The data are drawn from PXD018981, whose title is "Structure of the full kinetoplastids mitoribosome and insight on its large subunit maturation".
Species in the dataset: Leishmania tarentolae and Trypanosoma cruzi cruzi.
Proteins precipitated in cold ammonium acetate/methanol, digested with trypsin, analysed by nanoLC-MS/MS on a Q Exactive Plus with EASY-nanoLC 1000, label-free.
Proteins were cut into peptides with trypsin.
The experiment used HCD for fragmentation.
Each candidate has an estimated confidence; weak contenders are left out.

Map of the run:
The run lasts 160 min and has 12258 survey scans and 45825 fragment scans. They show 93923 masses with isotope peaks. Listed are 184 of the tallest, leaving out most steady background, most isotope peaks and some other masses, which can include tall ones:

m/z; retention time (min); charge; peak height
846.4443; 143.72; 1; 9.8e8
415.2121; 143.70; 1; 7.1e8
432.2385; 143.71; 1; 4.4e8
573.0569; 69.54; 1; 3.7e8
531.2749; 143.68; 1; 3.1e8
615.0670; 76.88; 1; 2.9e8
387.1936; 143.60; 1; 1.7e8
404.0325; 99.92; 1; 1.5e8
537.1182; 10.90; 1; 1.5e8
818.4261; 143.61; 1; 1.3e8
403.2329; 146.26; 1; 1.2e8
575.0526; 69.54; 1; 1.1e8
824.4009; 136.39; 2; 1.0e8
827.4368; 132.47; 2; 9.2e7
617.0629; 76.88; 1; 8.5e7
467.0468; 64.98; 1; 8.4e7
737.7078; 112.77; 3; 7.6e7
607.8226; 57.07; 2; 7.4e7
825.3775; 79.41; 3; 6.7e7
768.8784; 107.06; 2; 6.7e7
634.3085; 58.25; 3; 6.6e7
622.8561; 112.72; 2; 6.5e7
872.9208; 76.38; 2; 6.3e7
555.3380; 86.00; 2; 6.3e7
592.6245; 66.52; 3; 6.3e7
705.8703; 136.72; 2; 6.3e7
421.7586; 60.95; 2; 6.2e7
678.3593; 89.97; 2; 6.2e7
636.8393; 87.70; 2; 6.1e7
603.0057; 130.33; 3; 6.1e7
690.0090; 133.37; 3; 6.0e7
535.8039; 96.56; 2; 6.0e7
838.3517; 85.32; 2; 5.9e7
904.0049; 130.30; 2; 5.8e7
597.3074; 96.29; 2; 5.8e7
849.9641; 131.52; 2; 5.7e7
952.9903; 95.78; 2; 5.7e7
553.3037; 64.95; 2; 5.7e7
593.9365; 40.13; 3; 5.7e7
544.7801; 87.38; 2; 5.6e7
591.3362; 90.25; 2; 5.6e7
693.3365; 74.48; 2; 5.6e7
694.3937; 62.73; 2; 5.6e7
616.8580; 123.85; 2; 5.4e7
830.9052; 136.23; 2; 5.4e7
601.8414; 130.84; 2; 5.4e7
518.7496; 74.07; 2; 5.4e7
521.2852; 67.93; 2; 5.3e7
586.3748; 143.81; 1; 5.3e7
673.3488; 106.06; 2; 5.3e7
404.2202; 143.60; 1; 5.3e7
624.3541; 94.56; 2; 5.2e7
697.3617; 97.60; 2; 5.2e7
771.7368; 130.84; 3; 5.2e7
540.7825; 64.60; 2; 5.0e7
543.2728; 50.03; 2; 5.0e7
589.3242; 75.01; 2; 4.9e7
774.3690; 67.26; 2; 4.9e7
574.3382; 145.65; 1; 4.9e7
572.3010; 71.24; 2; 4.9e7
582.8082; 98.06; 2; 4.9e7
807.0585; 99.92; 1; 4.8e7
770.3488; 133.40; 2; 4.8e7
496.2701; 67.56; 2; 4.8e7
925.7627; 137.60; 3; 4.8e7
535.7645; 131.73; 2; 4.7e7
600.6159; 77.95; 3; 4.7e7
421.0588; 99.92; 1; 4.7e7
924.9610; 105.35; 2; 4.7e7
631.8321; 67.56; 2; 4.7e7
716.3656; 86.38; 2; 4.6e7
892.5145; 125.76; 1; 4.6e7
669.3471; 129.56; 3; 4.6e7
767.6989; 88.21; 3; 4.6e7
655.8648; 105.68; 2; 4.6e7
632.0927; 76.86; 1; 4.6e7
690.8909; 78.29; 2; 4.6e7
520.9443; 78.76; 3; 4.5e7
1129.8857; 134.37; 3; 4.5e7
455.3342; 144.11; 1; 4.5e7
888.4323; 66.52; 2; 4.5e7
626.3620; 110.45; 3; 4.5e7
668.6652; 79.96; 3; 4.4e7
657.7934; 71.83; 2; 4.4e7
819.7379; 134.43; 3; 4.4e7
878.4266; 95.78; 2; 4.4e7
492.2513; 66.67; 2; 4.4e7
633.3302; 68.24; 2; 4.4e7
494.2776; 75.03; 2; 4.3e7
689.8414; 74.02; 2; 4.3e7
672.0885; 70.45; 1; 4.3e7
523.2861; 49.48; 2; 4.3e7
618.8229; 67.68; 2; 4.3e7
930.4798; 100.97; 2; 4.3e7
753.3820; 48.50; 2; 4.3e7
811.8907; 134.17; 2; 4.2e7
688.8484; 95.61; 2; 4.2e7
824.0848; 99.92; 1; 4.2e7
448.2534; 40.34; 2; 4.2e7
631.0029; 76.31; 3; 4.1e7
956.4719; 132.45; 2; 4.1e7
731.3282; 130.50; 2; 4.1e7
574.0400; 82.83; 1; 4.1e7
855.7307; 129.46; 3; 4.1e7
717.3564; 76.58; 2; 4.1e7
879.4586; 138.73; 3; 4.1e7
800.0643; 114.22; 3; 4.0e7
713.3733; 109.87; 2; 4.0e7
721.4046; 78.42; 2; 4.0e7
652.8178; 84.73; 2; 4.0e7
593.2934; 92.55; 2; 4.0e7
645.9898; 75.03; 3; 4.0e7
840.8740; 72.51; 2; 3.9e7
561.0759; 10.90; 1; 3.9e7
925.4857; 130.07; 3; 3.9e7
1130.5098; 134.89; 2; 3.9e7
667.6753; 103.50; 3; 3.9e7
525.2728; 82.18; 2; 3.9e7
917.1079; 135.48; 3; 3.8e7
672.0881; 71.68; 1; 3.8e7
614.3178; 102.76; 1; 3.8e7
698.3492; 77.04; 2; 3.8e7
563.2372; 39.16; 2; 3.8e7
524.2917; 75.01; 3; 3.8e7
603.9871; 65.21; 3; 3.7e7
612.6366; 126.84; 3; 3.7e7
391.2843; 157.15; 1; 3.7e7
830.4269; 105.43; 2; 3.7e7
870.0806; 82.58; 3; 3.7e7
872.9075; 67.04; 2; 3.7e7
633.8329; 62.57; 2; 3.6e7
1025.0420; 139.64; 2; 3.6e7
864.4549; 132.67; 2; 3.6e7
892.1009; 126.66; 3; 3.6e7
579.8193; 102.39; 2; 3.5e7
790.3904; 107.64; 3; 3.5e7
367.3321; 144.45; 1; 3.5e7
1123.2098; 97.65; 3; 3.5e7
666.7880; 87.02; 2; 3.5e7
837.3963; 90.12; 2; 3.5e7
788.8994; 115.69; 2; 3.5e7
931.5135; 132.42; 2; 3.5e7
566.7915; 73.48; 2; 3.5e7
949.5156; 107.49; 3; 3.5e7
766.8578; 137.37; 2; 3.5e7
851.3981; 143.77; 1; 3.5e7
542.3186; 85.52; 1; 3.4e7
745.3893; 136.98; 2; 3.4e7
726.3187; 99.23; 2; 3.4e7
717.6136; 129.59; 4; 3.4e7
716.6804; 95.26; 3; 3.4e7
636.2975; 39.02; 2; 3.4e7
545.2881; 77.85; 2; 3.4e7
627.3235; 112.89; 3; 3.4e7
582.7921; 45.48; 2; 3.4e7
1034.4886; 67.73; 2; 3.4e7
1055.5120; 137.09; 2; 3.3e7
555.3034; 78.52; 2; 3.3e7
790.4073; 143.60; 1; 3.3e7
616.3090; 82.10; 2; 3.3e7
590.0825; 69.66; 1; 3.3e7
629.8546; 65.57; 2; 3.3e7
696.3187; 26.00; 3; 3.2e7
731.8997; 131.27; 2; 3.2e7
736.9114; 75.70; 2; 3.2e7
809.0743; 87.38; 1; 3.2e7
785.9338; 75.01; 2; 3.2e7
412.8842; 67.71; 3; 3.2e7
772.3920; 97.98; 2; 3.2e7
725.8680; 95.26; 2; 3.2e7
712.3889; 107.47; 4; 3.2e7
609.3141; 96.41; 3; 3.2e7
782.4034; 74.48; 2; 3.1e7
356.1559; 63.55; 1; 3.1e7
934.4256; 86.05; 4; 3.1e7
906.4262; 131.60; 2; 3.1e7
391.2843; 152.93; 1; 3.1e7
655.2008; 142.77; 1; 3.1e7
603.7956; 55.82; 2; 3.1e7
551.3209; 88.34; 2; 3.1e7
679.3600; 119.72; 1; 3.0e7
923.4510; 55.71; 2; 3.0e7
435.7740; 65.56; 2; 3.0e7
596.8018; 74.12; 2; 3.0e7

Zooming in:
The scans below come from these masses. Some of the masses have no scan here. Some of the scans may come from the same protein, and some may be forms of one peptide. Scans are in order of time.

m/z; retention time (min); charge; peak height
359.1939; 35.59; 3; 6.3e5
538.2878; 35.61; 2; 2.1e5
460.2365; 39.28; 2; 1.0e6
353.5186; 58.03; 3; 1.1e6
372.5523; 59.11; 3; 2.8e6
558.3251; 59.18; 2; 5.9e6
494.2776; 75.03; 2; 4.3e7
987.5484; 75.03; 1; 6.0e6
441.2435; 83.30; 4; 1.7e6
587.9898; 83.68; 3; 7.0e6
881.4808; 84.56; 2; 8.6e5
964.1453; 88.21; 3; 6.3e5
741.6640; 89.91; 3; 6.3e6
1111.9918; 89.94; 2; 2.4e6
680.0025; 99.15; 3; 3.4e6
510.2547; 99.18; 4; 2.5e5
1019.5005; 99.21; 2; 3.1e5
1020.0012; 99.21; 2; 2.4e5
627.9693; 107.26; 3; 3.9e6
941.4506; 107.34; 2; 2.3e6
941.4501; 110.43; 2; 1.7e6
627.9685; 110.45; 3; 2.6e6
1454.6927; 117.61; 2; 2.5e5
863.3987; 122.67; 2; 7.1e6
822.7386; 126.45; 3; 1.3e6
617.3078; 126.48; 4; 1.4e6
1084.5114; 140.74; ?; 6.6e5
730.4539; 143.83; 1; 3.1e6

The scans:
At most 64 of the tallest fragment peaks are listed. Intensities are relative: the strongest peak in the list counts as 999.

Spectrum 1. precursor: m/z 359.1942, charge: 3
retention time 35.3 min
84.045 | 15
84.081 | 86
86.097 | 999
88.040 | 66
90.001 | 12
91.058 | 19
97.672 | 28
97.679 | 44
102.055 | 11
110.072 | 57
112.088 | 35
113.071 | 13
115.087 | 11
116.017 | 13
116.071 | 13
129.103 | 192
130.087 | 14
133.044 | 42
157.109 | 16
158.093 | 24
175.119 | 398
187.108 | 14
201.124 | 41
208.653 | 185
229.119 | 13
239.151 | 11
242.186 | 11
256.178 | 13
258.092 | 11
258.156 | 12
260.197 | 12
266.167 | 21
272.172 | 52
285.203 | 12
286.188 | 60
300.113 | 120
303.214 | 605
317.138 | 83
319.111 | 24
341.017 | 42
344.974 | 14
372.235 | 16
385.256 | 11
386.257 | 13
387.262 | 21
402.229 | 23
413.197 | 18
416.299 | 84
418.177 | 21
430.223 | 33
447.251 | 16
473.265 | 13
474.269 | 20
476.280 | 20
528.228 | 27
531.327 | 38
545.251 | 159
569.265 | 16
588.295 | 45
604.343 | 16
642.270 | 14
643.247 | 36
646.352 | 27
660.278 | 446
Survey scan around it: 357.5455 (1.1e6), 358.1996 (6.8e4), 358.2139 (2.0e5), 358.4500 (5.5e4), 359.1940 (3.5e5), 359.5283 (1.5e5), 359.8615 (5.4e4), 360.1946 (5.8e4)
Suggested sequence: C(+57.02)RLDDLKR, 99%
Protein: Uncharacterized protein (LtaPh_2706400, A0A640KK59)
Annotated peaks: {"84.081": "imm. K-NH3", "86.097": "imm. L/I", "88.040": "imm. D", "112.088": "imm. R-NH3", "133.044": "a1", "157.109": "y1-H2O", "158.093": "y1-NH3", "175.119": "y1", "201.124": "int LD-CO", "208.653": "y3++", "229.119": "int LD", "242.186": "int LK", "266.167": "y4++", "285.203": "y2-H2O", "286.188": "y2-NH3", "300.113": "b2-NH3", "303.214": "y2", "317.138": "b2", "402.229": "a3", "413.197": "b3-NH3", "416.299": "y3", "430.223": "b3", "528.228": "b4-NH3", "531.327": "y4", "545.251": "b4", "642.270": "b5-H2O", "643.247": "b5-NH3", "646.352": "y5", "660.278": "b5"}

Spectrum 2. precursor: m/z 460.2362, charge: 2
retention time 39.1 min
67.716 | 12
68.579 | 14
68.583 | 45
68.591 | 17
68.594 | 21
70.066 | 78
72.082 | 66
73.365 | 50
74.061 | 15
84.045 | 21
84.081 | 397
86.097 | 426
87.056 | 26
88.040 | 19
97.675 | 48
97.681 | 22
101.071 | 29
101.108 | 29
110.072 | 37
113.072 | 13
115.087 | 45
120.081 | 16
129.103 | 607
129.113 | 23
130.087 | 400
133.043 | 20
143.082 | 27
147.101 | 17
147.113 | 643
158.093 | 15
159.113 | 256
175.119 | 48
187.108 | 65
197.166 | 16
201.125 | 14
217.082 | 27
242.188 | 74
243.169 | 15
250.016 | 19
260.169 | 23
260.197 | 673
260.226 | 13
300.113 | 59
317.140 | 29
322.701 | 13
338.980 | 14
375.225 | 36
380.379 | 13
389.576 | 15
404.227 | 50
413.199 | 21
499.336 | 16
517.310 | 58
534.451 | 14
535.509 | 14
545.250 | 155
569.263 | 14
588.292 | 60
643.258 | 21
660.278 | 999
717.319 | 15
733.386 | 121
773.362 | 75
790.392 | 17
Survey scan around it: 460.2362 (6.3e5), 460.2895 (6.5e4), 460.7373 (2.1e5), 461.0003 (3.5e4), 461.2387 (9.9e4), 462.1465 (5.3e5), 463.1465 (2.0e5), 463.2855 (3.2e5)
Against scan 1, this peptide measures about 156.10 Da lighter. The peaks in common include that scan's b2, b4 and b5. Moved by the same mass: that scan's y2 to 147.113 (y1 here), y3 to 260.197 (y2 here), y4 to 375.225 (y3 here).
Suggested sequence: C(+57.02)RLDDLK, 95%
Protein: Uncharacterized protein (LtaPh_2706400, A0A640KK59)
Annotated peaks: {"84.081": "imm. K-NH3", "86.097": "imm. L/I", "88.040": "imm. D", "101.108": "imm. K", "129.103": "y1-H2O", "129.113": "imm. R", "130.087": "y1-NH3", "133.043": "a1", "147.113": "y1", "242.188": "y2-H2O", "243.169": "y2-NH3", "260.197": "y2", "300.113": "b2-NH3", "317.140": "b2", "375.225": "y3", "413.199": "b3-NH3", "545.250": "b4", "643.258": "b5-NH3", "660.278": "b5", "773.362": "b6"}

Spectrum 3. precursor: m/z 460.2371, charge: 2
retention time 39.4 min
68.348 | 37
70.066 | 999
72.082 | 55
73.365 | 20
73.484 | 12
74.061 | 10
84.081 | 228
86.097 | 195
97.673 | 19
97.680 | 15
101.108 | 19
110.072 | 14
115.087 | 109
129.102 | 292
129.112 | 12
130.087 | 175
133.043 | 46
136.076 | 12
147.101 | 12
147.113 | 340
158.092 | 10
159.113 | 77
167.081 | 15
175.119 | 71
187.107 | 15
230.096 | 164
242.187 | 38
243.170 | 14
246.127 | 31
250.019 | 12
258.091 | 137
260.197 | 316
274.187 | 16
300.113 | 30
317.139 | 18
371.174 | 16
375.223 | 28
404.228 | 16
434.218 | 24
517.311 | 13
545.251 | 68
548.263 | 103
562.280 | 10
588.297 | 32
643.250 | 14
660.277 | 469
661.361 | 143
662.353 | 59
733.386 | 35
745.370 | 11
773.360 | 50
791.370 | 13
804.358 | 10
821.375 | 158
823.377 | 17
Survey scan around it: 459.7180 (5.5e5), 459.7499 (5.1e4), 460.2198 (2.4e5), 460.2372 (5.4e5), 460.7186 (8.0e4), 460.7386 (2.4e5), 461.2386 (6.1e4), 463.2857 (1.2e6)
Same precursor as scan 2 and at about the same time. Recurring here: scan 2's b2, b4, b5, b6, y1, y2 and y3.
Suggested sequence: C(+57.02)RLDDLK, 99%
Protein: Uncharacterized protein (LtaPh_2706400, A0A640KK59)
Annotated peaks: {"84.081": "imm. K-NH3", "86.097": "imm. L/I", "101.108": "imm. K", "129.102": "y1-H2O", "129.112": "imm. R", "130.087": "y1-NH3", "133.043": "a1", "147.113": "y1", "242.187": "y2-H2O", "243.170": "y2-NH3", "260.197": "y2", "300.113": "b2-NH3", "317.139": "b2", "375.223": "y3", "545.251": "b4", "643.250": "b5-NH3", "660.277": "b5", "745.370": "a6", "773.360": "b6"}

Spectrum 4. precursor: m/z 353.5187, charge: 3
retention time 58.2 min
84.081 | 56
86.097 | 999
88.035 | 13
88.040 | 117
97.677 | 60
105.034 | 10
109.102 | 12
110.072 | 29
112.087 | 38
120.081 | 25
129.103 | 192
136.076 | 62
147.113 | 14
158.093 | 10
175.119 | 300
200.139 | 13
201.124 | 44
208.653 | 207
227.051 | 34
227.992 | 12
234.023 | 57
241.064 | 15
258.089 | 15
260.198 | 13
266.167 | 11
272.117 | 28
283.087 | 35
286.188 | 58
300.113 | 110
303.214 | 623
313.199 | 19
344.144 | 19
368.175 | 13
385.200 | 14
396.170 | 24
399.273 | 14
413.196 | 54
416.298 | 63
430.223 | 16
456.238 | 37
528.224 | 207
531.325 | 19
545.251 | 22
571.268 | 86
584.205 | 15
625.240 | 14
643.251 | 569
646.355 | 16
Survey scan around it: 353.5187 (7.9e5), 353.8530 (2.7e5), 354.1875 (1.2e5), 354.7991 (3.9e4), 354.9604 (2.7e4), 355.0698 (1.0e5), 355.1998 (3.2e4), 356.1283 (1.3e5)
Against scan 1, the neutral mass is about 17.03 Da lighter. The peaks in common include scan 1's y1, y2, y3, y3++, y4, y4++ and y5. Moved by the same mass: that scan's b2 to 300.113, b3 to 413.196, b4 to 528.224, b5 to 643.251.
Suggested sequence: C(+39.99)RLDDLKR, 75%
Protein: Uncharacterized protein (LtaPh_2706400, A0A640KK59), if the peptide is right
Annotated peaks: {"84.081": "imm. K-NH3", "86.097": "imm. L/I", "88.040": "imm. D", "112.087": "imm. R-NH3", "158.093": "y1-NH3", "175.119": "y1", "200.139": "y3-NH3++", "208.653": "y3++", "266.167": "y4++", "272.117": "a2", "283.087": "b2-NH3", "286.188": "y2-NH3", "300.113": "b2", "303.214": "y2", "344.144": "int LDD", "385.200": "a3", "396.170": "b3-NH3", "399.273": "y3-NH3", "413.196": "b3", "416.298": "y3", "528.224": "b4", "531.325": "y4", "625.240": "b5-H2O", "643.251": "b5", "646.355": "y5"}

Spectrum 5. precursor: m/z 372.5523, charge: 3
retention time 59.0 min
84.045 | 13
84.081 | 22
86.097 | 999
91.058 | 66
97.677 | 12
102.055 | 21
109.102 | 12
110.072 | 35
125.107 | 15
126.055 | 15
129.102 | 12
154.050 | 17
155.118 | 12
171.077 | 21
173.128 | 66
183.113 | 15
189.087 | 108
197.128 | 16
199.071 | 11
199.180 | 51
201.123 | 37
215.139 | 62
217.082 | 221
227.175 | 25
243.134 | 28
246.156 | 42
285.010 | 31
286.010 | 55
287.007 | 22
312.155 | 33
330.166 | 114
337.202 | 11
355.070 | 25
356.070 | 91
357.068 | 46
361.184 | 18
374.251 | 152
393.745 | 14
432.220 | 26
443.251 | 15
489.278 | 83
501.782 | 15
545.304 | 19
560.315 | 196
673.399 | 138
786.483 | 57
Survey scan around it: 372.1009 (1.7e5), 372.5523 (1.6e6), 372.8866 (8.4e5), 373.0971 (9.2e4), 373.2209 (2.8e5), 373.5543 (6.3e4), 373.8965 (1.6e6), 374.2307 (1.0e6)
Suggested sequence: LSELLADARK, 99%
Protein: Uncharacterized protein (LtaPh_2706400, A0A640KK59)
Annotated peaks: {"84.045": "imm. E-H2O", "84.081": "imm. K-NH3", "86.097": "imm. L/I", "102.055": "imm. E", "129.102": "y1-H2O", "173.128": "a2", "183.113": "b2-H2O", "189.087": "int SE-CO", "199.071": "int SE-H2O", "199.180": "int LL-CO", "201.123": "b2", "215.139": "int EL-CO", "217.082": "int SE", "227.175": "int LL", "243.134": "int EL", "312.155": "b3-H2O", "330.166": "b3", "337.202": "y6++", "374.251": "y3", "393.745": "y7++", "443.251": "b4", "489.278": "y4", "501.782": "y9++", "560.315": "y5", "673.399": "y6", "786.483": "y7"}

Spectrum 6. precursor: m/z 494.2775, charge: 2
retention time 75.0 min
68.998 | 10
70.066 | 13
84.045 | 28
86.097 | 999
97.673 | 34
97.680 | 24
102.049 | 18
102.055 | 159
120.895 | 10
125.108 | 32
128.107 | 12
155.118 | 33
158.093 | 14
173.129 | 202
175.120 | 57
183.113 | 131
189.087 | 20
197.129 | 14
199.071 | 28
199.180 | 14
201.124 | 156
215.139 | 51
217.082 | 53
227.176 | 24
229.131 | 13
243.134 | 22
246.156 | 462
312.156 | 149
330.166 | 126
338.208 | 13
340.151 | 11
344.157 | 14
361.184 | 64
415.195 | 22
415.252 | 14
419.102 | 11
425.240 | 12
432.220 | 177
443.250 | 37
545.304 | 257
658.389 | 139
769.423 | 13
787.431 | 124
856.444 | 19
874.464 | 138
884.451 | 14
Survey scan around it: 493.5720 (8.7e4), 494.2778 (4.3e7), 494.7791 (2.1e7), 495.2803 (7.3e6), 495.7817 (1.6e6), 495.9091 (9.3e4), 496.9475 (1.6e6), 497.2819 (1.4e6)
Against scan 5, the neutral mass is about 128.09 Da lighter. The peaks in common include that scan's b2, b3 and b4. Shifted by that mass: that scan's y3 to 246.156 (y2 here), y4 to 361.184 (y3 here), y5 to 432.220 (y4 here), y6 to 545.304 (y5 here), y7 to 658.389 (y6 here).
Suggested sequence: LSELLADAR, 99%
Protein: Uncharacterized protein (LtaPh_2706400, A0A640KK59)
Annotated peaks: {"84.045": "imm. E-H2O", "86.097": "imm. L/I", "102.055": "imm. E", "158.093": "y1-NH3", "173.129": "a2", "175.120": "y1", "183.113": "b2-H2O", "189.087": "int SE-CO", "199.071": "int SE-H2O", "199.180": "int LL-CO", "201.124": "b2", "215.139": "int EL-CO", "217.082": "int SE", "227.176": "int LL", "229.131": "y2-NH3", "243.134": "int EL", "246.156": "y2", "312.156": "b3-H2O", "330.166": "b3", "344.157": "y3-NH3", "361.184": "y3", "415.195": "y4-NH3", "415.252": "a4", "425.240": "b4-H2O", "432.220": "y4", "443.250": "b4", "545.304": "y5", "658.389": "y6", "769.423": "y7-H2O", "787.431": "y7", "874.464": "y8"}

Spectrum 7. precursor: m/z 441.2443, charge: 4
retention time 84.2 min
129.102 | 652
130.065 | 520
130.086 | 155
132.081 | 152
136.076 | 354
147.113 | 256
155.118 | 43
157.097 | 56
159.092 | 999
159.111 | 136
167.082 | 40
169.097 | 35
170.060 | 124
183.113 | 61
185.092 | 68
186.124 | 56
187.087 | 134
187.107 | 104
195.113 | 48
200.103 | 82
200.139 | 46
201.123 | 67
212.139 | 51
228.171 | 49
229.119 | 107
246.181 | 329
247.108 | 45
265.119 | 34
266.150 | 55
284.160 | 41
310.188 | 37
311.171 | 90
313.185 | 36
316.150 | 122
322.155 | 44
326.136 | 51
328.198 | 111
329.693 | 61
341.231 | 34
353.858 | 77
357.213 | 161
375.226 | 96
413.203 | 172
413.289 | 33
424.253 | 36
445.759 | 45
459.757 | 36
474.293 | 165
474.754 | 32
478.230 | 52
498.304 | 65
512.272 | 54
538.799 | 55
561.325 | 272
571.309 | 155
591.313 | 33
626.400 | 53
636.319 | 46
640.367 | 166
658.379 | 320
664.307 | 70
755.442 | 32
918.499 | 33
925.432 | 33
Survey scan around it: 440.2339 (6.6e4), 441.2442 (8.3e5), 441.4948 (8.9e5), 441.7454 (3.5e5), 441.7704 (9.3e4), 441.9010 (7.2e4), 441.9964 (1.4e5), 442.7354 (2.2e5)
Suggested sequence: KAQLGKEYWPSVEVK, 99%
Protein: Uncharacterized protein (LtaPh_2706400, A0A640KK59)
Annotated peaks: {"129.102": "y1-H2O", "130.086": "y1-NH3", "136.076": "imm. Y", "147.113": "y1", "157.097": "int PS-CO", "159.092": "imm. W", "159.111": "int SV-CO", "167.082": "int PS-H2O", "169.097": "int SV-H2O", "183.113": "b2-NH3", "185.092": "int PS", "186.124": "int GK", "187.107": "int SV", "200.103": "int AQ", "200.139": "b2", "201.123": "int VE-CO", "212.139": "b4-H2O++", "228.171": "y2-H2O", "229.119": "int VE", "246.181": "y2", "266.150": "int PSV-H2O", "284.160": "int PSV", "310.188": "b3-H2O", "311.171": "b3-NH3", "313.185": "int AQL", "316.150": "int SVE", "328.198": "b3", "329.693": "y6++", "357.213": "y3-H2O", "375.226": "y3", "413.203": "int PSVE", "424.253": "b4-NH3", "459.757": "b8++", "474.293": "y4", "478.230": "int GKEY", "498.304": "b5", "512.272": "int PSVEV", "561.325": "y5", "626.400": "b6", "636.319": "b11-NH3++", "640.367": "y6-H2O", "658.379": "y6", "755.442": "b7", "918.499": "b8"}

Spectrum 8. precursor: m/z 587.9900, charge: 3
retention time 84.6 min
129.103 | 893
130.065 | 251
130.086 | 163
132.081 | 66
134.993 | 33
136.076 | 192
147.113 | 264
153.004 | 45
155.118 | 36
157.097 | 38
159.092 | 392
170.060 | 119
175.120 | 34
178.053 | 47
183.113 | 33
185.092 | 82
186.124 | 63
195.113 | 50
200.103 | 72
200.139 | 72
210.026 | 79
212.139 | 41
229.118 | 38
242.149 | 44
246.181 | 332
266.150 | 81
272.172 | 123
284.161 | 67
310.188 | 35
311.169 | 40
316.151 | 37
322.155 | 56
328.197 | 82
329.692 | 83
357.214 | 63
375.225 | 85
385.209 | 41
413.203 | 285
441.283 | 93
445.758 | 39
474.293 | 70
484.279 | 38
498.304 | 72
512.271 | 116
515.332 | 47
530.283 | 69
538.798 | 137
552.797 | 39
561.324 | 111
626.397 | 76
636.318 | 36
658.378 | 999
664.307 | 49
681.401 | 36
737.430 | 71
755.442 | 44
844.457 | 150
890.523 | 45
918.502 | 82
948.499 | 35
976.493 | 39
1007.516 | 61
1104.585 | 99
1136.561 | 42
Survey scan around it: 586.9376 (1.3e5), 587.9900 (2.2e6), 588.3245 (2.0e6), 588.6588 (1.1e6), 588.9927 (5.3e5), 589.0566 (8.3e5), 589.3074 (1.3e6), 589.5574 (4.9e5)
Same neutral mass as scan 7, in a different charge state and at about the same time. Shared peaks include that scan's b8, y1, y2, y3, y4, y5, y6 and y6++.
Suggested sequence: KAQLGKEYWPSVEVK, 99%
Protein: Uncharacterized protein (LtaPh_2706400, A0A640KK59)
Annotated peaks: {"129.103": "y1-H2O", "130.086": "y1-NH3", "136.076": "imm. Y", "147.113": "y1", "157.097": "int PS-CO", "159.092": "imm. W", "183.113": "b2-NH3", "185.092": "int PS", "186.124": "int GK", "200.103": "int AQ", "200.139": "b2", "212.139": "b4-H2O++", "229.118": "int VE", "242.149": "int QL", "246.181": "y2", "266.150": "int PSV-H2O", "284.161": "int PSV", "310.188": "b3-H2O", "311.169": "b3-NH3", "316.151": "int SVE", "328.197": "b3", "329.692": "y6++", "357.214": "y3-H2O", "375.225": "y3", "413.203": "int PSVE", "441.283": "b4", "474.293": "y4", "498.304": "b5", "512.271": "int PSVEV", "552.797": "b9++", "561.324": "y5", "626.397": "b6", "658.378": "y6", "737.430": "b7-H2O", "755.442": "b7", "844.457": "y7", "918.502": "b8", "1007.516": "y8", "1104.585": "b9", "1136.561": "y9"}

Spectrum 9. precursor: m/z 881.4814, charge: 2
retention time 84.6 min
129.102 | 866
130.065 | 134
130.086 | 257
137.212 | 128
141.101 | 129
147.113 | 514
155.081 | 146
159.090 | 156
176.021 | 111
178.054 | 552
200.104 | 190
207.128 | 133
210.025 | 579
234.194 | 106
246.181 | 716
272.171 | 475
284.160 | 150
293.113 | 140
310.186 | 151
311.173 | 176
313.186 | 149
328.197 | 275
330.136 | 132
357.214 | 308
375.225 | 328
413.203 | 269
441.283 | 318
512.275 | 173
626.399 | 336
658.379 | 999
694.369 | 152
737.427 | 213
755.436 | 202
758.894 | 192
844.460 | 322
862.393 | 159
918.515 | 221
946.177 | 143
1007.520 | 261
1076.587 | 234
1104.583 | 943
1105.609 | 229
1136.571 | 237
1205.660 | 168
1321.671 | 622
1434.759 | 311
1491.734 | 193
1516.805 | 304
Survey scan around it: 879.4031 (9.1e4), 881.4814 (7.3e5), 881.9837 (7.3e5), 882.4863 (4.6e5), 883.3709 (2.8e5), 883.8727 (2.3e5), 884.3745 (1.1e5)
The same neutral mass as scan 8, in a different charge state and at about the same time. Recurring here: scan 8's b9, y1, y2, y3, y6, y7, y8 and y9.
Suggested sequence: KAQLGKEYWPSVEVK, 99%
Protein: Uncharacterized protein (LtaPh_2706400, A0A640KK59)
Annotated peaks: {"129.102": "y1-H2O", "130.086": "y1-NH3", "147.113": "y1", "159.090": "imm. W", "200.104": "int AQ", "246.181": "y2", "284.160": "int PSV", "293.113": "int EY", "310.186": "b3-H2O", "311.173": "b3-NH3", "313.186": "int AQL", "328.197": "b3", "357.214": "y3-H2O", "375.225": "y3", "413.203": "int PSVE", "441.283": "b4", "512.275": "int PSVEV", "626.399": "b6", "658.379": "y6", "694.369": "b12++", "737.427": "b7-H2O", "755.436": "b7", "758.894": "b13++", "844.460": "y7", "918.515": "b8", "1007.520": "y8", "1076.587": "a9", "1104.583": "b9", "1136.571": "y9", "1321.671": "y11", "1434.759": "y12", "1516.805": "b13"}

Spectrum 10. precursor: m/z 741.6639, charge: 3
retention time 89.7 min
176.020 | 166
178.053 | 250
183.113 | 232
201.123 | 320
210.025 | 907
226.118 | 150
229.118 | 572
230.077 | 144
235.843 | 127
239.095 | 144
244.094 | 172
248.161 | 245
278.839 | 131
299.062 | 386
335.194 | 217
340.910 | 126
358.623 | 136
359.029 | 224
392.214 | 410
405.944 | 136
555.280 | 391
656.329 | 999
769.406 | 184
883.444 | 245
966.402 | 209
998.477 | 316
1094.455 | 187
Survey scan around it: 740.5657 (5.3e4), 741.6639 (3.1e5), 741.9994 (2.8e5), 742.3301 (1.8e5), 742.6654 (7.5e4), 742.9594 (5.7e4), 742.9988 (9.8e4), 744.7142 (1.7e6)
Suggested sequence: LDSDKYEDQMDNITYGSTK, 99%
Protein: Uncharacterized protein (LtaPh_2706400, A0A640KK59)
Annotated peaks: {"201.123": "a2", "229.118": "b2", "230.077": "int DN", "244.094": "int DQ", "248.161": "y2", "335.194": "y3", "392.214": "y4", "555.280": "y5", "656.329": "y6", "769.406": "y7", "883.444": "y8", "966.402": "b8", "998.477": "y9", "1094.455": "b9"}

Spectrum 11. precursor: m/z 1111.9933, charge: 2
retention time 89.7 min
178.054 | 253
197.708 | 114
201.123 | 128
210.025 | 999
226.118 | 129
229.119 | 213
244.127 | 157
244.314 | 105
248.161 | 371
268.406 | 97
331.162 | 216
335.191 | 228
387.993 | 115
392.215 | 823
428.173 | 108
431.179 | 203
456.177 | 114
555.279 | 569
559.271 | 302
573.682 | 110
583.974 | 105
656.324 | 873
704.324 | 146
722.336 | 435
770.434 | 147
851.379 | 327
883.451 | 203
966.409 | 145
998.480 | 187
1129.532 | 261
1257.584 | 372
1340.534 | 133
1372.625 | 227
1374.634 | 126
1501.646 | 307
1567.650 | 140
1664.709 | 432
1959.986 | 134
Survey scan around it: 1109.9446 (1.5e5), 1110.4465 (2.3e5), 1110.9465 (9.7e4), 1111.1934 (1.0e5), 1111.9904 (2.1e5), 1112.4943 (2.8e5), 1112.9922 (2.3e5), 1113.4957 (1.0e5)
The same neutral mass as scan 10, at another charge and at about the same time. The peaks in common include scan 10's b8, y2, y3, y4, y5, y6, y8 and y9.
Suggested sequence: LDSDKYEDQMDNITYGSTK, 99%
Protein: Uncharacterized protein (LtaPh_2706400, A0A640KK59)
Annotated peaks: {"201.123": "a2", "229.119": "b2", "244.127": "int DK", "248.161": "y2", "331.162": "int SDK", "335.191": "y3", "392.215": "y4", "431.179": "b4", "555.279": "y5", "559.271": "b5", "656.324": "y6", "704.324": "b6-H2O", "722.336": "b6", "851.379": "b7", "883.451": "y8", "966.409": "b8", "998.480": "y9", "1129.532": "y10", "1257.584": "y11", "1340.534": "b11", "1372.625": "y12", "1501.646": "y13", "1567.650": "b13", "1664.709": "y14"}

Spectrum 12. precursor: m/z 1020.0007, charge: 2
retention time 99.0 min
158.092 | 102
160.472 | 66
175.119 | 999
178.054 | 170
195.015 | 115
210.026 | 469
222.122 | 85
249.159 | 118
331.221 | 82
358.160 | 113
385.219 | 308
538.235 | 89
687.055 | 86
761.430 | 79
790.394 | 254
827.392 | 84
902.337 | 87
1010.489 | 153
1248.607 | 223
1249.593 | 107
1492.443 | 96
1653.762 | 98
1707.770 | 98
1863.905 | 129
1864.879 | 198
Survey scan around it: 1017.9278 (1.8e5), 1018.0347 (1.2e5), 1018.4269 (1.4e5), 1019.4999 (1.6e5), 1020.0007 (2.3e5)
Suggested sequence: RLDAYGNPFVDMQAERR as its M+1 isotope, 75%
Protein: Uncharacterized protein (LtaPh_2706400, A0A640KK59), if the peptide is right
Annotated peaks: {"158.092": "y1-NH3", "175.119": "y1", "331.221": "y2", "385.219": "b3", "790.394": "b7", "827.392": "y14++", "1010.489": "precursor-H2O++", "1248.607": "b11", "1653.762": "y14", "1707.770": "b15", "1863.905": "b16", "1864.879": "y16-NH3"}

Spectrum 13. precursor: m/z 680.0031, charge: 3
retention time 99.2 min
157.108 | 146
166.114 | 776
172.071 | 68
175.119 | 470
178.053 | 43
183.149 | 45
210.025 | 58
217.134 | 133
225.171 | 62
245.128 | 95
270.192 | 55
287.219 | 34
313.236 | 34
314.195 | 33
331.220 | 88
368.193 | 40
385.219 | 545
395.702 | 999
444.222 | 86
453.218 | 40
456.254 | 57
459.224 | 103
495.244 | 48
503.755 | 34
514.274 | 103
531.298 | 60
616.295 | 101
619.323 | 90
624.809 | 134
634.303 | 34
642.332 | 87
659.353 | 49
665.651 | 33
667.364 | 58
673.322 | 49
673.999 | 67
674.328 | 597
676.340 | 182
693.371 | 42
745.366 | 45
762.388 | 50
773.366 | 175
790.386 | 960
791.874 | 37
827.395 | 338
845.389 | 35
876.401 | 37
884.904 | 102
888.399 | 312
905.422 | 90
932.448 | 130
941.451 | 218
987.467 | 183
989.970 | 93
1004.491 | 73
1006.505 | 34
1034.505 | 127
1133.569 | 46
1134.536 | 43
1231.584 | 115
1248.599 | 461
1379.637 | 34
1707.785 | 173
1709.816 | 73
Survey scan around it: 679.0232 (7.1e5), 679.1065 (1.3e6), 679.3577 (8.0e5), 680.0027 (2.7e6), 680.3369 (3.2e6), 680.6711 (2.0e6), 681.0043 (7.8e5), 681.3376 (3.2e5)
Suggested sequence: RLDAYGNPFVDMQAERR, 99%
Protein: Uncharacterized protein (LtaPh_2706400, A0A640KK59)
Annotated peaks: {"157.108": "y1-H2O", "166.114": "y2++", "172.071": "int GN", "175.119": "y1", "217.134": "int PF-CO", "245.128": "int PF", "270.192": "b2", "314.195": "y2-NH3", "331.220": "y2", "368.193": "b3-NH3", "385.219": "b3", "395.702": "b7++", "444.222": "b8++", "453.218": "y7++", "456.254": "b4", "459.224": "int PFVD", "514.274": "y4-NH3", "531.298": "y4", "616.295": "b11-NH3++", "619.323": "b5", "624.809": "b11++", "642.332": "y5-NH3", "659.353": "y5", "673.322": "y11-NH3++", "673.999": "precursor-H2O+++", "674.328": "precursor-NH3+++", "676.340": "b6", "762.388": "a7", "773.366": "b7-NH3", "790.386": "b7", "791.874": "y13++", "827.395": "y14++", "845.389": "b15-H2O++", "876.401": "y15-NH3++", "884.904": "y15++", "888.399": "y7-NH3", "905.422": "y7", "932.448": "b16++", "941.451": "y16++", "987.467": "y8-NH3", "1004.491": "y8", "1006.505": "a9", "1034.505": "b9", "1133.569": "b10", "1134.536": "y9-NH3", "1231.584": "b11-NH3", "1248.599": "b11", "1379.637": "b12", "1707.785": "b15"}

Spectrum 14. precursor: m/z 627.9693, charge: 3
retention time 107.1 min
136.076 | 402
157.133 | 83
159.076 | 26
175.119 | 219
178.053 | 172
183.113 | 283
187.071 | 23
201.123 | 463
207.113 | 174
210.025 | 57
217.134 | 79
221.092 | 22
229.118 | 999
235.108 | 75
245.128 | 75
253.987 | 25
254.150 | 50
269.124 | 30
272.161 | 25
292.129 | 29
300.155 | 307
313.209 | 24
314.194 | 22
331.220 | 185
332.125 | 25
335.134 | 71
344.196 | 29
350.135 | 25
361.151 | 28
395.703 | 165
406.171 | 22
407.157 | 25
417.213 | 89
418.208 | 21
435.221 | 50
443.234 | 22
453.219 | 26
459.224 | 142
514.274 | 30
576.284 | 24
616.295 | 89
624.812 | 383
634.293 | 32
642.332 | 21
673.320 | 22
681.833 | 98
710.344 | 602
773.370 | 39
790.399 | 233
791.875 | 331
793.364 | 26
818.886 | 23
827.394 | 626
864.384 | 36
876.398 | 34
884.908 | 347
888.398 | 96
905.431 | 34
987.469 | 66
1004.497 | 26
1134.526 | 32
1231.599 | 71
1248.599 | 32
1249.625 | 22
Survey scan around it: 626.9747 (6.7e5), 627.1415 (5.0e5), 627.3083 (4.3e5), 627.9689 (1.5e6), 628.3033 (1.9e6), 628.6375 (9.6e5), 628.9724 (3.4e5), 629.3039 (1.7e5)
Against scan 13, the neutral mass is about 156.10 Da lighter. Recurring here: scan 13's y1, y2, y7, y7++, y8, y13++, y14++ and y15++. Shifted by that mass: scan 13's b3 to 229.118 (b2 here), b4 to 300.155 (b3 here).
Suggested sequence: LDAYGNPFVDMQAERR, 99%
Protein: Uncharacterized protein (LtaPh_2706400, A0A640KK59)
Annotated peaks: {"136.076": "imm. Y", "159.076": "int DA-CO", "175.119": "y1", "187.071": "int DA", "201.123": "a2", "207.113": "int AY-CO", "217.134": "int PF-CO", "221.092": "int YG", "229.118": "b2", "235.108": "int AY", "245.128": "int PF", "269.124": "int GNP", "272.161": "a3", "292.129": "int AYG", "300.155": "b3", "313.209": "y2-H2O", "314.194": "y2-NH3", "331.220": "y2", "335.134": "int YGN", "344.196": "int PFV", "350.135": "int DAY", "395.703": "y6++", "406.171": "int AYGN", "407.157": "int DAYG", "443.234": "y3-NH3", "453.219": "y7++", "459.224": "int PFVD", "514.274": "y4-NH3", "576.284": "y9++", "616.295": "y10-NH3++", "624.812": "y10++", "642.332": "y5-NH3", "673.320": "y11-NH3++", "681.833": "y11++", "710.344": "y12++", "773.370": "y6-NH3", "790.399": "y6", "791.875": "y13++", "818.886": "y14-NH3++", "827.394": "y14++", "876.398": "y15-NH3++", "884.908": "y15++", "888.398": "y7-NH3", "905.431": "y7", "987.469": "y8-NH3", "1004.497": "y8", "1134.526": "y9-NH3", "1231.599": "y10-NH3"}

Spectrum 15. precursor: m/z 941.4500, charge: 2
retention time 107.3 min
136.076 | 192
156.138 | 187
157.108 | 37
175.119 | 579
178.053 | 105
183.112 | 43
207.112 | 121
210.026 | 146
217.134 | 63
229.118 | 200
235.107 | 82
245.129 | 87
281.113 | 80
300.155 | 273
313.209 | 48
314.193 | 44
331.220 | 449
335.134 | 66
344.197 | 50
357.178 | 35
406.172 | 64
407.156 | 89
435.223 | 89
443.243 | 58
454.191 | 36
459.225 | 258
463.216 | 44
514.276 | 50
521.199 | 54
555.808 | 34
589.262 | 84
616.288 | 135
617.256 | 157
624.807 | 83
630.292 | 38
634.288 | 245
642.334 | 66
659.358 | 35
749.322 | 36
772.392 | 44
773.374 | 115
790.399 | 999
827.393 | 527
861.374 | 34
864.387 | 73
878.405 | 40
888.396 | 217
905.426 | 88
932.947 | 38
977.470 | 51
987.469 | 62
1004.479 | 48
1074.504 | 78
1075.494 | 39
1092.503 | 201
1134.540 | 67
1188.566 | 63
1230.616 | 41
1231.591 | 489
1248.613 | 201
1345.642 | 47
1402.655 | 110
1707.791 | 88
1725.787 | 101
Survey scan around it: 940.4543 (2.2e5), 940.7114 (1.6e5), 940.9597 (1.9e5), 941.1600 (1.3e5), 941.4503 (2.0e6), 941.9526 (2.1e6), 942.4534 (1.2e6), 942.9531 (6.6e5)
The same neutral mass as scan 14, at another charge and at about the same time. The peaks in common include that scan's b2, b3, y1, y2, y6, y7, y10++ and y14++.
Suggested sequence: LDAYGNPFVDMQAERR, 99%
Protein: Uncharacterized protein (LtaPh_2706400, A0A640KK59)
Annotated peaks: {"136.076": "imm. Y", "157.108": "y1-H2O", "175.119": "y1", "207.112": "int AY-CO", "217.134": "int PF-CO", "229.118": "b2", "235.107": "int AY", "245.129": "int PF", "300.155": "b3", "313.209": "y2-H2O", "314.193": "y2-NH3", "331.220": "y2", "335.134": "int YGN", "344.197": "int PFV", "406.172": "int AYGN", "407.156": "int DAYG", "435.223": "a4", "459.225": "int PFVD", "463.216": "b4", "514.276": "y4-NH3", "617.256": "b6-NH3", "624.807": "y10++", "634.288": "b6", "642.334": "y5-NH3", "659.358": "y5", "772.392": "y6-H2O", "773.374": "y6-NH3", "790.399": "y6", "827.393": "y14++", "861.374": "b8-NH3", "878.405": "b8", "888.396": "y7-NH3", "905.426": "y7", "932.947": "precursor-NH3++", "977.470": "b9", "987.469": "y8-NH3", "1092.503": "b10", "1134.540": "y9-NH3", "1230.616": "y10-H2O", "1231.591": "y10-NH3", "1248.613": "y10", "1345.642": "y11-NH3", "1402.655": "y12-NH3", "1707.791": "b15"}

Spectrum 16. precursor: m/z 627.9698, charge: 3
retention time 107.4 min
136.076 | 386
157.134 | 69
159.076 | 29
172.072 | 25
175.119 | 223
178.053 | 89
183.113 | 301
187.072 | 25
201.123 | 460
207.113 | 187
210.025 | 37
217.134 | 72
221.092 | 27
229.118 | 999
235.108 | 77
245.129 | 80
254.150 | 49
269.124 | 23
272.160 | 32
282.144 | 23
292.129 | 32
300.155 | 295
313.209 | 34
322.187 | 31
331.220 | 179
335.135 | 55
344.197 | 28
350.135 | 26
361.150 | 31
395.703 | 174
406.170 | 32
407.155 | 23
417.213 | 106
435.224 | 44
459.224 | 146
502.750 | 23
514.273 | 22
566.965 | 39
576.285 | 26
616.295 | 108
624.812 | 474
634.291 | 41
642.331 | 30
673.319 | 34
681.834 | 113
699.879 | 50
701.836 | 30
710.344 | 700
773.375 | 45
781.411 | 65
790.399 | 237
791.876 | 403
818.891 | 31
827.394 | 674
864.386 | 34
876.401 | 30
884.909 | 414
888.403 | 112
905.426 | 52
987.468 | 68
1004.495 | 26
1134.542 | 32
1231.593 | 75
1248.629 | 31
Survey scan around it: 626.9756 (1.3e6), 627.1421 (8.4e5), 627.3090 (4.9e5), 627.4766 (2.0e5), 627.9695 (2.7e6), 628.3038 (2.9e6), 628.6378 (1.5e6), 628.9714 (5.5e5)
Same precursor as scan 14 and at about the same time. Recurring here: that scan's y8, y9++, y10++, y11++, y12++, y13++, y14++ and y15++.
Suggested sequence: LDAYGNPFVDMQAERR, 99%
Protein: Uncharacterized protein (LtaPh_2706400, A0A640KK59)
Annotated peaks: {"136.076": "imm. Y", "159.076": "int DA-CO", "172.072": "int GN", "175.119": "y1", "187.072": "int DA", "201.123": "a2", "207.113": "int AY-CO", "217.134": "int PF-CO", "221.092": "int YG", "229.118": "b2", "235.108": "int AY", "245.129": "int PF", "269.124": "int GNP", "272.160": "a3", "282.144": "b3-H2O", "292.129": "int AYG", "300.155": "b3", "313.209": "y2-H2O", "331.220": "y2", "335.135": "int YGN", "344.197": "int PFV", "350.135": "int DAY", "395.703": "y6++", "406.170": "int AYGN", "407.155": "int DAYG", "459.224": "int PFVD", "502.750": "y8++", "514.273": "y4-NH3", "576.285": "y9++", "616.295": "y10-NH3++", "624.812": "y10++", "642.331": "y5-NH3", "673.319": "y11-NH3++", "681.834": "y11++", "701.836": "y12-NH3++", "710.344": "y12++", "773.375": "y6-NH3", "790.399": "y6", "791.876": "y13++", "827.394": "y14++", "876.401": "y15-NH3++", "884.909": "y15++", "888.403": "y7-NH3", "905.426": "y7", "987.468": "y8-NH3", "1004.495": "y8", "1134.542": "y9-NH3", "1231.593": "y10-NH3"}

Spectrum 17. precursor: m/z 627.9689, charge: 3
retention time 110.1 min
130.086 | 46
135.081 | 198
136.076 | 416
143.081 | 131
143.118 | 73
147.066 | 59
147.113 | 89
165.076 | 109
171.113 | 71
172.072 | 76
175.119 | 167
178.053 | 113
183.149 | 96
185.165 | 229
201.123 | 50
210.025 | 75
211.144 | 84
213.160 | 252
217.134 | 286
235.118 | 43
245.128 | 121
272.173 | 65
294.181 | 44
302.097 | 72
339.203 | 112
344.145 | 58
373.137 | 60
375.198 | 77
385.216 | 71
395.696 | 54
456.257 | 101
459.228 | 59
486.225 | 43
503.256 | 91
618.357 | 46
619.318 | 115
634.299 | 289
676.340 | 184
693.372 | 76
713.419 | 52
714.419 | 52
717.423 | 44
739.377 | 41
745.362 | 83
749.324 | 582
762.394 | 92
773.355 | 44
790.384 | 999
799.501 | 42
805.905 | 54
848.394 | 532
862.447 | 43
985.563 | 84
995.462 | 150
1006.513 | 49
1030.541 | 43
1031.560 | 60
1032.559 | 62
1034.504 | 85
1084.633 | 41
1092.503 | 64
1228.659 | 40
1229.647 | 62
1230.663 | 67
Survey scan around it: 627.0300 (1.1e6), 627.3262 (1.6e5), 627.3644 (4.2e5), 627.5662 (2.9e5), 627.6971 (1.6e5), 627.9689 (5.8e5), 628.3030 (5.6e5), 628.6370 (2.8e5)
Against scan 13, this peptide measures about 156.10 Da lighter. The peaks in common include scan 13's b3, b4, b5, b6, b7, b7++, b9 and y1. Moved by the same mass: scan 13's y4 to 375.198 (y3 here), y5 to 503.256 (y4 here), y7 to 749.324 (y6 here), y8 to 848.394 (y7 here).
Suggested sequence: RLDAYGNPFVDMQAER, 99%
Protein: Uncharacterized protein (LtaPh_2706400, A0A640KK59)
Annotated peaks: {"136.076": "imm. Y", "172.072": "int GN", "175.119": "y1", "217.134": "int PF-CO", "245.128": "int PF", "375.198": "y3", "385.216": "b3", "395.696": "b7++", "456.257": "b4", "486.225": "y4-NH3", "503.256": "y4", "619.318": "b5", "634.299": "y5", "676.340": "b6", "749.324": "y6", "762.394": "a7", "773.355": "b7-NH3", "790.384": "b7", "848.394": "y7", "995.462": "y8", "1006.513": "a9", "1034.504": "b9", "1092.503": "y9"}

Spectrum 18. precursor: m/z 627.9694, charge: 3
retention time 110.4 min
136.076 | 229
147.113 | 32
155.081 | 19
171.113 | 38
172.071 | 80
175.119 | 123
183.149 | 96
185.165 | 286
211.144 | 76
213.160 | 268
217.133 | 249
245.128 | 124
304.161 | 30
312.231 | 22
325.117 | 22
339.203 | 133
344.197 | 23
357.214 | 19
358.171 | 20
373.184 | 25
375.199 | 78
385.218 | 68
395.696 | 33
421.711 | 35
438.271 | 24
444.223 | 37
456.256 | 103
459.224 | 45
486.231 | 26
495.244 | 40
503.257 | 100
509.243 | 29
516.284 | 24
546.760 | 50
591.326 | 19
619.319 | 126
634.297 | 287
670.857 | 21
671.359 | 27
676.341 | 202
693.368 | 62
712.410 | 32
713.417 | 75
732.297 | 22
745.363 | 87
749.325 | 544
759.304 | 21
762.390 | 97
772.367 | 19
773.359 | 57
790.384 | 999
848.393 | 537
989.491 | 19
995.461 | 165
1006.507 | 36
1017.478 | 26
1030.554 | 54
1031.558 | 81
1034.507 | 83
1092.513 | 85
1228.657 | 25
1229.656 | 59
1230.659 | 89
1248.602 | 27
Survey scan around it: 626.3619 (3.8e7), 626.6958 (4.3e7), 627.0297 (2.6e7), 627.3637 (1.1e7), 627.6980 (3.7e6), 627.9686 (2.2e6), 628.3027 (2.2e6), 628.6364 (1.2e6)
Same precursor as scan 17 and at about the same time. The peaks in common include that scan's y1, y3, y4, y5, y6, y7, y8 and y9.
Suggested sequence: RLDAYGNPFVDMQAER, 99%
Protein: Uncharacterized protein (LtaPh_2706400, A0A640KK59)
Annotated peaks: {"136.076": "imm. Y", "172.071": "int GN", "175.119": "y1", "217.133": "int PF-CO", "245.128": "int PF", "304.161": "y2", "344.197": "int PFV", "358.171": "y3-NH3", "375.199": "y3", "385.218": "b3", "395.696": "b7++", "444.223": "b8++", "456.256": "b4", "459.224": "int PFVD", "486.231": "y4-NH3", "503.257": "y4", "509.243": "b9-NH3++", "546.760": "y9++", "591.326": "a5", "619.319": "b5", "634.297": "y5", "676.341": "b6", "732.297": "y6-NH3", "749.325": "y6", "762.390": "a7", "772.367": "b7-H2O", "773.359": "b7-NH3", "790.384": "b7", "848.393": "y7", "995.461": "y8", "1006.507": "a9", "1017.478": "b9-NH3", "1034.507": "b9", "1092.513": "y9", "1248.602": "b11"}

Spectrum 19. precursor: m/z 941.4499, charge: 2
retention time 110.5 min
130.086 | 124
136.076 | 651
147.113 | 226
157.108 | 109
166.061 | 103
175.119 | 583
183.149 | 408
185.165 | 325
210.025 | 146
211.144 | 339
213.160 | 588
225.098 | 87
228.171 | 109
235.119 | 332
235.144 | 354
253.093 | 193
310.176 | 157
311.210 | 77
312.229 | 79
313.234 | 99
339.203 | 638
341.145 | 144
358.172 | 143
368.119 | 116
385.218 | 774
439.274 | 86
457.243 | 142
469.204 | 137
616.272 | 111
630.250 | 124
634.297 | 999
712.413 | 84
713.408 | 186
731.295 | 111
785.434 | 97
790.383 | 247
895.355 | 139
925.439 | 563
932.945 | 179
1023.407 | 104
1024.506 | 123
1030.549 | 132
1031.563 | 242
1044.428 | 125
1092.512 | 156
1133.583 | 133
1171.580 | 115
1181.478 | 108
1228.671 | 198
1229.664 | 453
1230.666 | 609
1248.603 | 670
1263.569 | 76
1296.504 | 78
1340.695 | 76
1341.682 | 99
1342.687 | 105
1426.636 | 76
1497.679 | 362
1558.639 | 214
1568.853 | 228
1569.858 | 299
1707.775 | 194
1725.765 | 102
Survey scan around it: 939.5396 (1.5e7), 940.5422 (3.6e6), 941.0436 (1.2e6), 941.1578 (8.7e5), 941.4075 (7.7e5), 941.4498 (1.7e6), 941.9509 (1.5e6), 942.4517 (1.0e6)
Same neutral mass as scan 17, in a different charge state and at about the same time. Shared peaks include scan 17's b3, b7, y1, y5 and y9.
Suggested sequence: RLDAYGNPFVDMQAER, 99%
Protein: Uncharacterized protein (LtaPh_2706400, A0A640KK59)
Annotated peaks: {"136.076": "imm. Y", "157.108": "y1-H2O", "175.119": "y1", "358.172": "y3-NH3", "385.218": "b3", "634.297": "y5", "790.383": "b7", "932.945": "precursor-NH3++", "1092.512": "y9", "1133.583": "b10", "1248.603": "b11", "1263.569": "y11", "1426.636": "y12", "1497.679": "y13", "1707.775": "b15"}

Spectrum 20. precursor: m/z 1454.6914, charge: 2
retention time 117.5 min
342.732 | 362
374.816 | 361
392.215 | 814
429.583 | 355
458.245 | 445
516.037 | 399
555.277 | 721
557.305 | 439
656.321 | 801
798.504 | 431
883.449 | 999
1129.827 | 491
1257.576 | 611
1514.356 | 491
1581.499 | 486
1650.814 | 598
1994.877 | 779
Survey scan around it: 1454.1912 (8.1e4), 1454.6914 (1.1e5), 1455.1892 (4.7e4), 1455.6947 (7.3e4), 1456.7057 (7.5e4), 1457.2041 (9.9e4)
Suggested sequence: VGMGVLKLDSDKYEDQMDNITYGSTK as its M+1 isotope, 90%
Protein: Uncharacterized protein (LtaPh_2706400, A0A640KK59)
Annotated peaks: {"392.215": "y4", "555.277": "y5", "557.305": "b6", "656.321": "y6", "798.504": "b8", "883.449": "y8", "1257.576": "y11", "1650.814": "b15", "1994.877": "y17"}

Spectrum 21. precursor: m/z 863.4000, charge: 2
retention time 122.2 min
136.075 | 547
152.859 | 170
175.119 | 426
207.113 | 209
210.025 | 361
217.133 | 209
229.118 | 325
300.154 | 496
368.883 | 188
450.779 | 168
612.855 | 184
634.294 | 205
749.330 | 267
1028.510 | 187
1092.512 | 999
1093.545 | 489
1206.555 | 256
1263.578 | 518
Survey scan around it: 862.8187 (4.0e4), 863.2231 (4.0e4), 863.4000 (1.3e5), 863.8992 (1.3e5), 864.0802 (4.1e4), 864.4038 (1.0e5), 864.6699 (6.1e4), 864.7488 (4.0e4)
Relative to scan 17, the neutral mass is about 156.10 Da lighter. Shared peaks include scan 17's y1 and y6. Moved by the same mass: scan 17's b3 to 229.118 (b2 here), b4 to 300.154 (b3 here).
Suggested sequence: LDAYGNPFVDMQAER, 99%
Protein: Uncharacterized protein (LtaPh_2706400, A0A640KK59)
Annotated peaks: {"136.075": "imm. Y", "175.119": "y1", "229.118": "b2", "300.154": "b3", "749.330": "y6", "1092.512": "b10", "1206.555": "y10", "1263.578": "y11"}

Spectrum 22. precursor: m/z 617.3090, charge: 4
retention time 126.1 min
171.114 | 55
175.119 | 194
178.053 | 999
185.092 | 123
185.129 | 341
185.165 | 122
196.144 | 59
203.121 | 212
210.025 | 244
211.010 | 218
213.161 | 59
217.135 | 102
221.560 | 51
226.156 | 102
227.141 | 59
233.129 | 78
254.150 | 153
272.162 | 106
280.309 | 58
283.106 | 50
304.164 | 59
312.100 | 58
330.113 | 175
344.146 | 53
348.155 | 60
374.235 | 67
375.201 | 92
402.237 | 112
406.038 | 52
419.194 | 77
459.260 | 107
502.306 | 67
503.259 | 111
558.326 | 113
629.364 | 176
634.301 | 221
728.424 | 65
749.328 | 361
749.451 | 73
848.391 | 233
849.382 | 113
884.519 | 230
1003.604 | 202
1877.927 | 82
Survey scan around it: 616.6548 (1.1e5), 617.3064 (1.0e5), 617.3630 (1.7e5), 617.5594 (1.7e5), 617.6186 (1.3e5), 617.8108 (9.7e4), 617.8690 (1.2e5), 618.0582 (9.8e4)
Relative to scan 18, this peptide measures about 584.32 Da heavier. The peaks in common include that scan's y1, y2, y3, y4, y5, y6 and y7.
Suggested sequence: LDDLKRLDAYGNPFVDMQAER, 90%
Protein: Uncharacterized protein (LtaPh_2706400, A0A640KK59)
Annotated peaks: {"175.119": "y1", "304.164": "y2", "344.146": "b3", "375.201": "y3", "503.259": "y4", "634.301": "y5", "749.328": "y6", "848.391": "y7"}

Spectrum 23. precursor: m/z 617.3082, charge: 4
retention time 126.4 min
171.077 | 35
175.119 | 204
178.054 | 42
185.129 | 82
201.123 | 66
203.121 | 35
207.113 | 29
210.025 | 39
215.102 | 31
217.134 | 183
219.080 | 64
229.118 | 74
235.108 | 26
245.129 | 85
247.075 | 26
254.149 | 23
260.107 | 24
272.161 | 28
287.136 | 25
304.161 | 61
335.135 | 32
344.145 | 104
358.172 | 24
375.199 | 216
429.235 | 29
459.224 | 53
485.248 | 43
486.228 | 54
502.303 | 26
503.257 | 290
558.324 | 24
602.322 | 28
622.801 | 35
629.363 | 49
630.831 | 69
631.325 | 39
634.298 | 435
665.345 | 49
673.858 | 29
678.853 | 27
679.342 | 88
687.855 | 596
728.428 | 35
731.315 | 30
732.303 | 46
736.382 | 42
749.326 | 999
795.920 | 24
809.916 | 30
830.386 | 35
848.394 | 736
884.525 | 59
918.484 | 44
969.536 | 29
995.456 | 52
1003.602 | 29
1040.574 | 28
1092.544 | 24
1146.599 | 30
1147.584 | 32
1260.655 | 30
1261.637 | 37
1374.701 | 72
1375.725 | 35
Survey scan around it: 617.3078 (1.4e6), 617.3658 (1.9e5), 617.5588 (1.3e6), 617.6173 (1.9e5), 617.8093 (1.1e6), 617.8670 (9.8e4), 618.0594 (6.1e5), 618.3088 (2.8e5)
Same precursor as scan 22 and at about the same time. Recurring here: scan 22's b3, y1, y2, y3, y4, y5, y6 and y7.
Suggested sequence: LDDLKRLDAYGNPFVDMQAER, 99%
Protein: Uncharacterized protein (LtaPh_2706400, A0A640KK59)
Annotated peaks: {"175.119": "y1", "201.123": "a2", "207.113": "int AY-CO", "215.102": "int VD", "217.134": "int PF-CO", "219.080": "int DM-CO", "229.118": "b2", "235.108": "int AY", "245.129": "int PF", "247.075": "int DM", "260.107": "int MQ", "287.136": "y2-NH3", "304.161": "y2", "335.135": "int YGN", "344.145": "b3", "358.172": "y3-NH3", "375.199": "y3", "459.224": "int PFVD", "485.248": "y4-H2O", "486.228": "y4-NH3", "503.257": "y4", "602.322": "b10++", "630.831": "b11++", "634.298": "y5", "678.853": "b12-H2O++", "679.342": "b12-NH3++", "687.855": "b12++", "731.315": "y6-H2O", "732.303": "y6-NH3", "736.382": "b13++", "749.326": "y6", "809.916": "b14++", "830.386": "y7-H2O", "848.394": "y7", "969.536": "b8", "995.456": "y8", "1040.574": "b9", "1260.655": "b11", "1374.701": "b12"}

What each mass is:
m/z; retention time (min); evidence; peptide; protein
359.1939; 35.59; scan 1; C(+57.02)RLDDLKR; Uncharacterized protein (A0A640KK59)
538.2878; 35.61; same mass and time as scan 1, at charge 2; C(+57.02)RLDDLKR; Uncharacterized protein (A0A640KK59)
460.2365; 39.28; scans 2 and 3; C(+57.02)RLDDLK; Uncharacterized protein (A0A640KK59)
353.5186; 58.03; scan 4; C(+39.99)RLDDLKR (uncertain); Uncharacterized protein (A0A640KK59), if the peptide is right
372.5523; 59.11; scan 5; LSELLADARK; Uncharacterized protein (A0A640KK59)
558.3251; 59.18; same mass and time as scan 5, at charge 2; LSELLADARK; Uncharacterized protein (A0A640KK59)
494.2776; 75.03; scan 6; LSELLADAR; Uncharacterized protein (A0A640KK59)
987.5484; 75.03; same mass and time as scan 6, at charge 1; LSELLADAR; Uncharacterized protein (A0A640KK59)
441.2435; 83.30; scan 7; KAQLGKEYWPSVEVK; Uncharacterized protein (A0A640KK59)
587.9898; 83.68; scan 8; KAQLGKEYWPSVEVK; Uncharacterized protein (A0A640KK59)
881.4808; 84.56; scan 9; KAQLGKEYWPSVEVK; Uncharacterized protein (A0A640KK59)
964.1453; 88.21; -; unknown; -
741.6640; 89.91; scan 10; LDSDKYEDQMDNITYGSTK; Uncharacterized protein (A0A640KK59)
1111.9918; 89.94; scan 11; LDSDKYEDQMDNITYGSTK; Uncharacterized protein (A0A640KK59)
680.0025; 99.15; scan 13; RLDAYGNPFVDMQAERR; Uncharacterized protein (A0A640KK59)
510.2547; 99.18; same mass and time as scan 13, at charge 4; RLDAYGNPFVDMQAERR; Uncharacterized protein (A0A640KK59)
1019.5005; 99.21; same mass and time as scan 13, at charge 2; RLDAYGNPFVDMQAERR; Uncharacterized protein (A0A640KK59)
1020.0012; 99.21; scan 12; RLDAYGNPFVDMQAERR as its M+1 isotope (uncertain); Uncharacterized protein (A0A640KK59), if the peptide is right
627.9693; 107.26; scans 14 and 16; LDAYGNPFVDMQAERR; Uncharacterized protein (A0A640KK59)
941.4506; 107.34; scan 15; LDAYGNPFVDMQAERR; Uncharacterized protein (A0A640KK59)
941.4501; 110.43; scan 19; RLDAYGNPFVDMQAER; Uncharacterized protein (A0A640KK59)
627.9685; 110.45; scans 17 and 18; RLDAYGNPFVDMQAER; Uncharacterized protein (A0A640KK59)
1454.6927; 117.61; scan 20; VGMGVLKLDSDKYEDQMDNITYGSTK as its M+1 isotope; Uncharacterized protein (A0A640KK59)
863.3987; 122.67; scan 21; LDAYGNPFVDMQAER; Uncharacterized protein (A0A640KK59)
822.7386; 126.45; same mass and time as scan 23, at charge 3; LDDLKRLDAYGNPFVDMQAER; Uncharacterized protein (A0A640KK59)
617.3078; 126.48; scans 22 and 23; LDDLKRLDAYGNPFVDMQAER; Uncharacterized protein (A0A640KK59)
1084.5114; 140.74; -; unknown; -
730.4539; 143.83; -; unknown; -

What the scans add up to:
- Scans 1, 2, 3, 5, 6, 7, 8, 9, 10, 11, 13, 14, 15, 16, 17, 18, 19, 20, 21, 22 and 23: 12 peptides of Uncharacterized protein (LtaPh_2706400, A0A640KK59). These scans cover residues 725-748 and 757-806 of its 891 residues. Scans 4 and 12 may belong here too.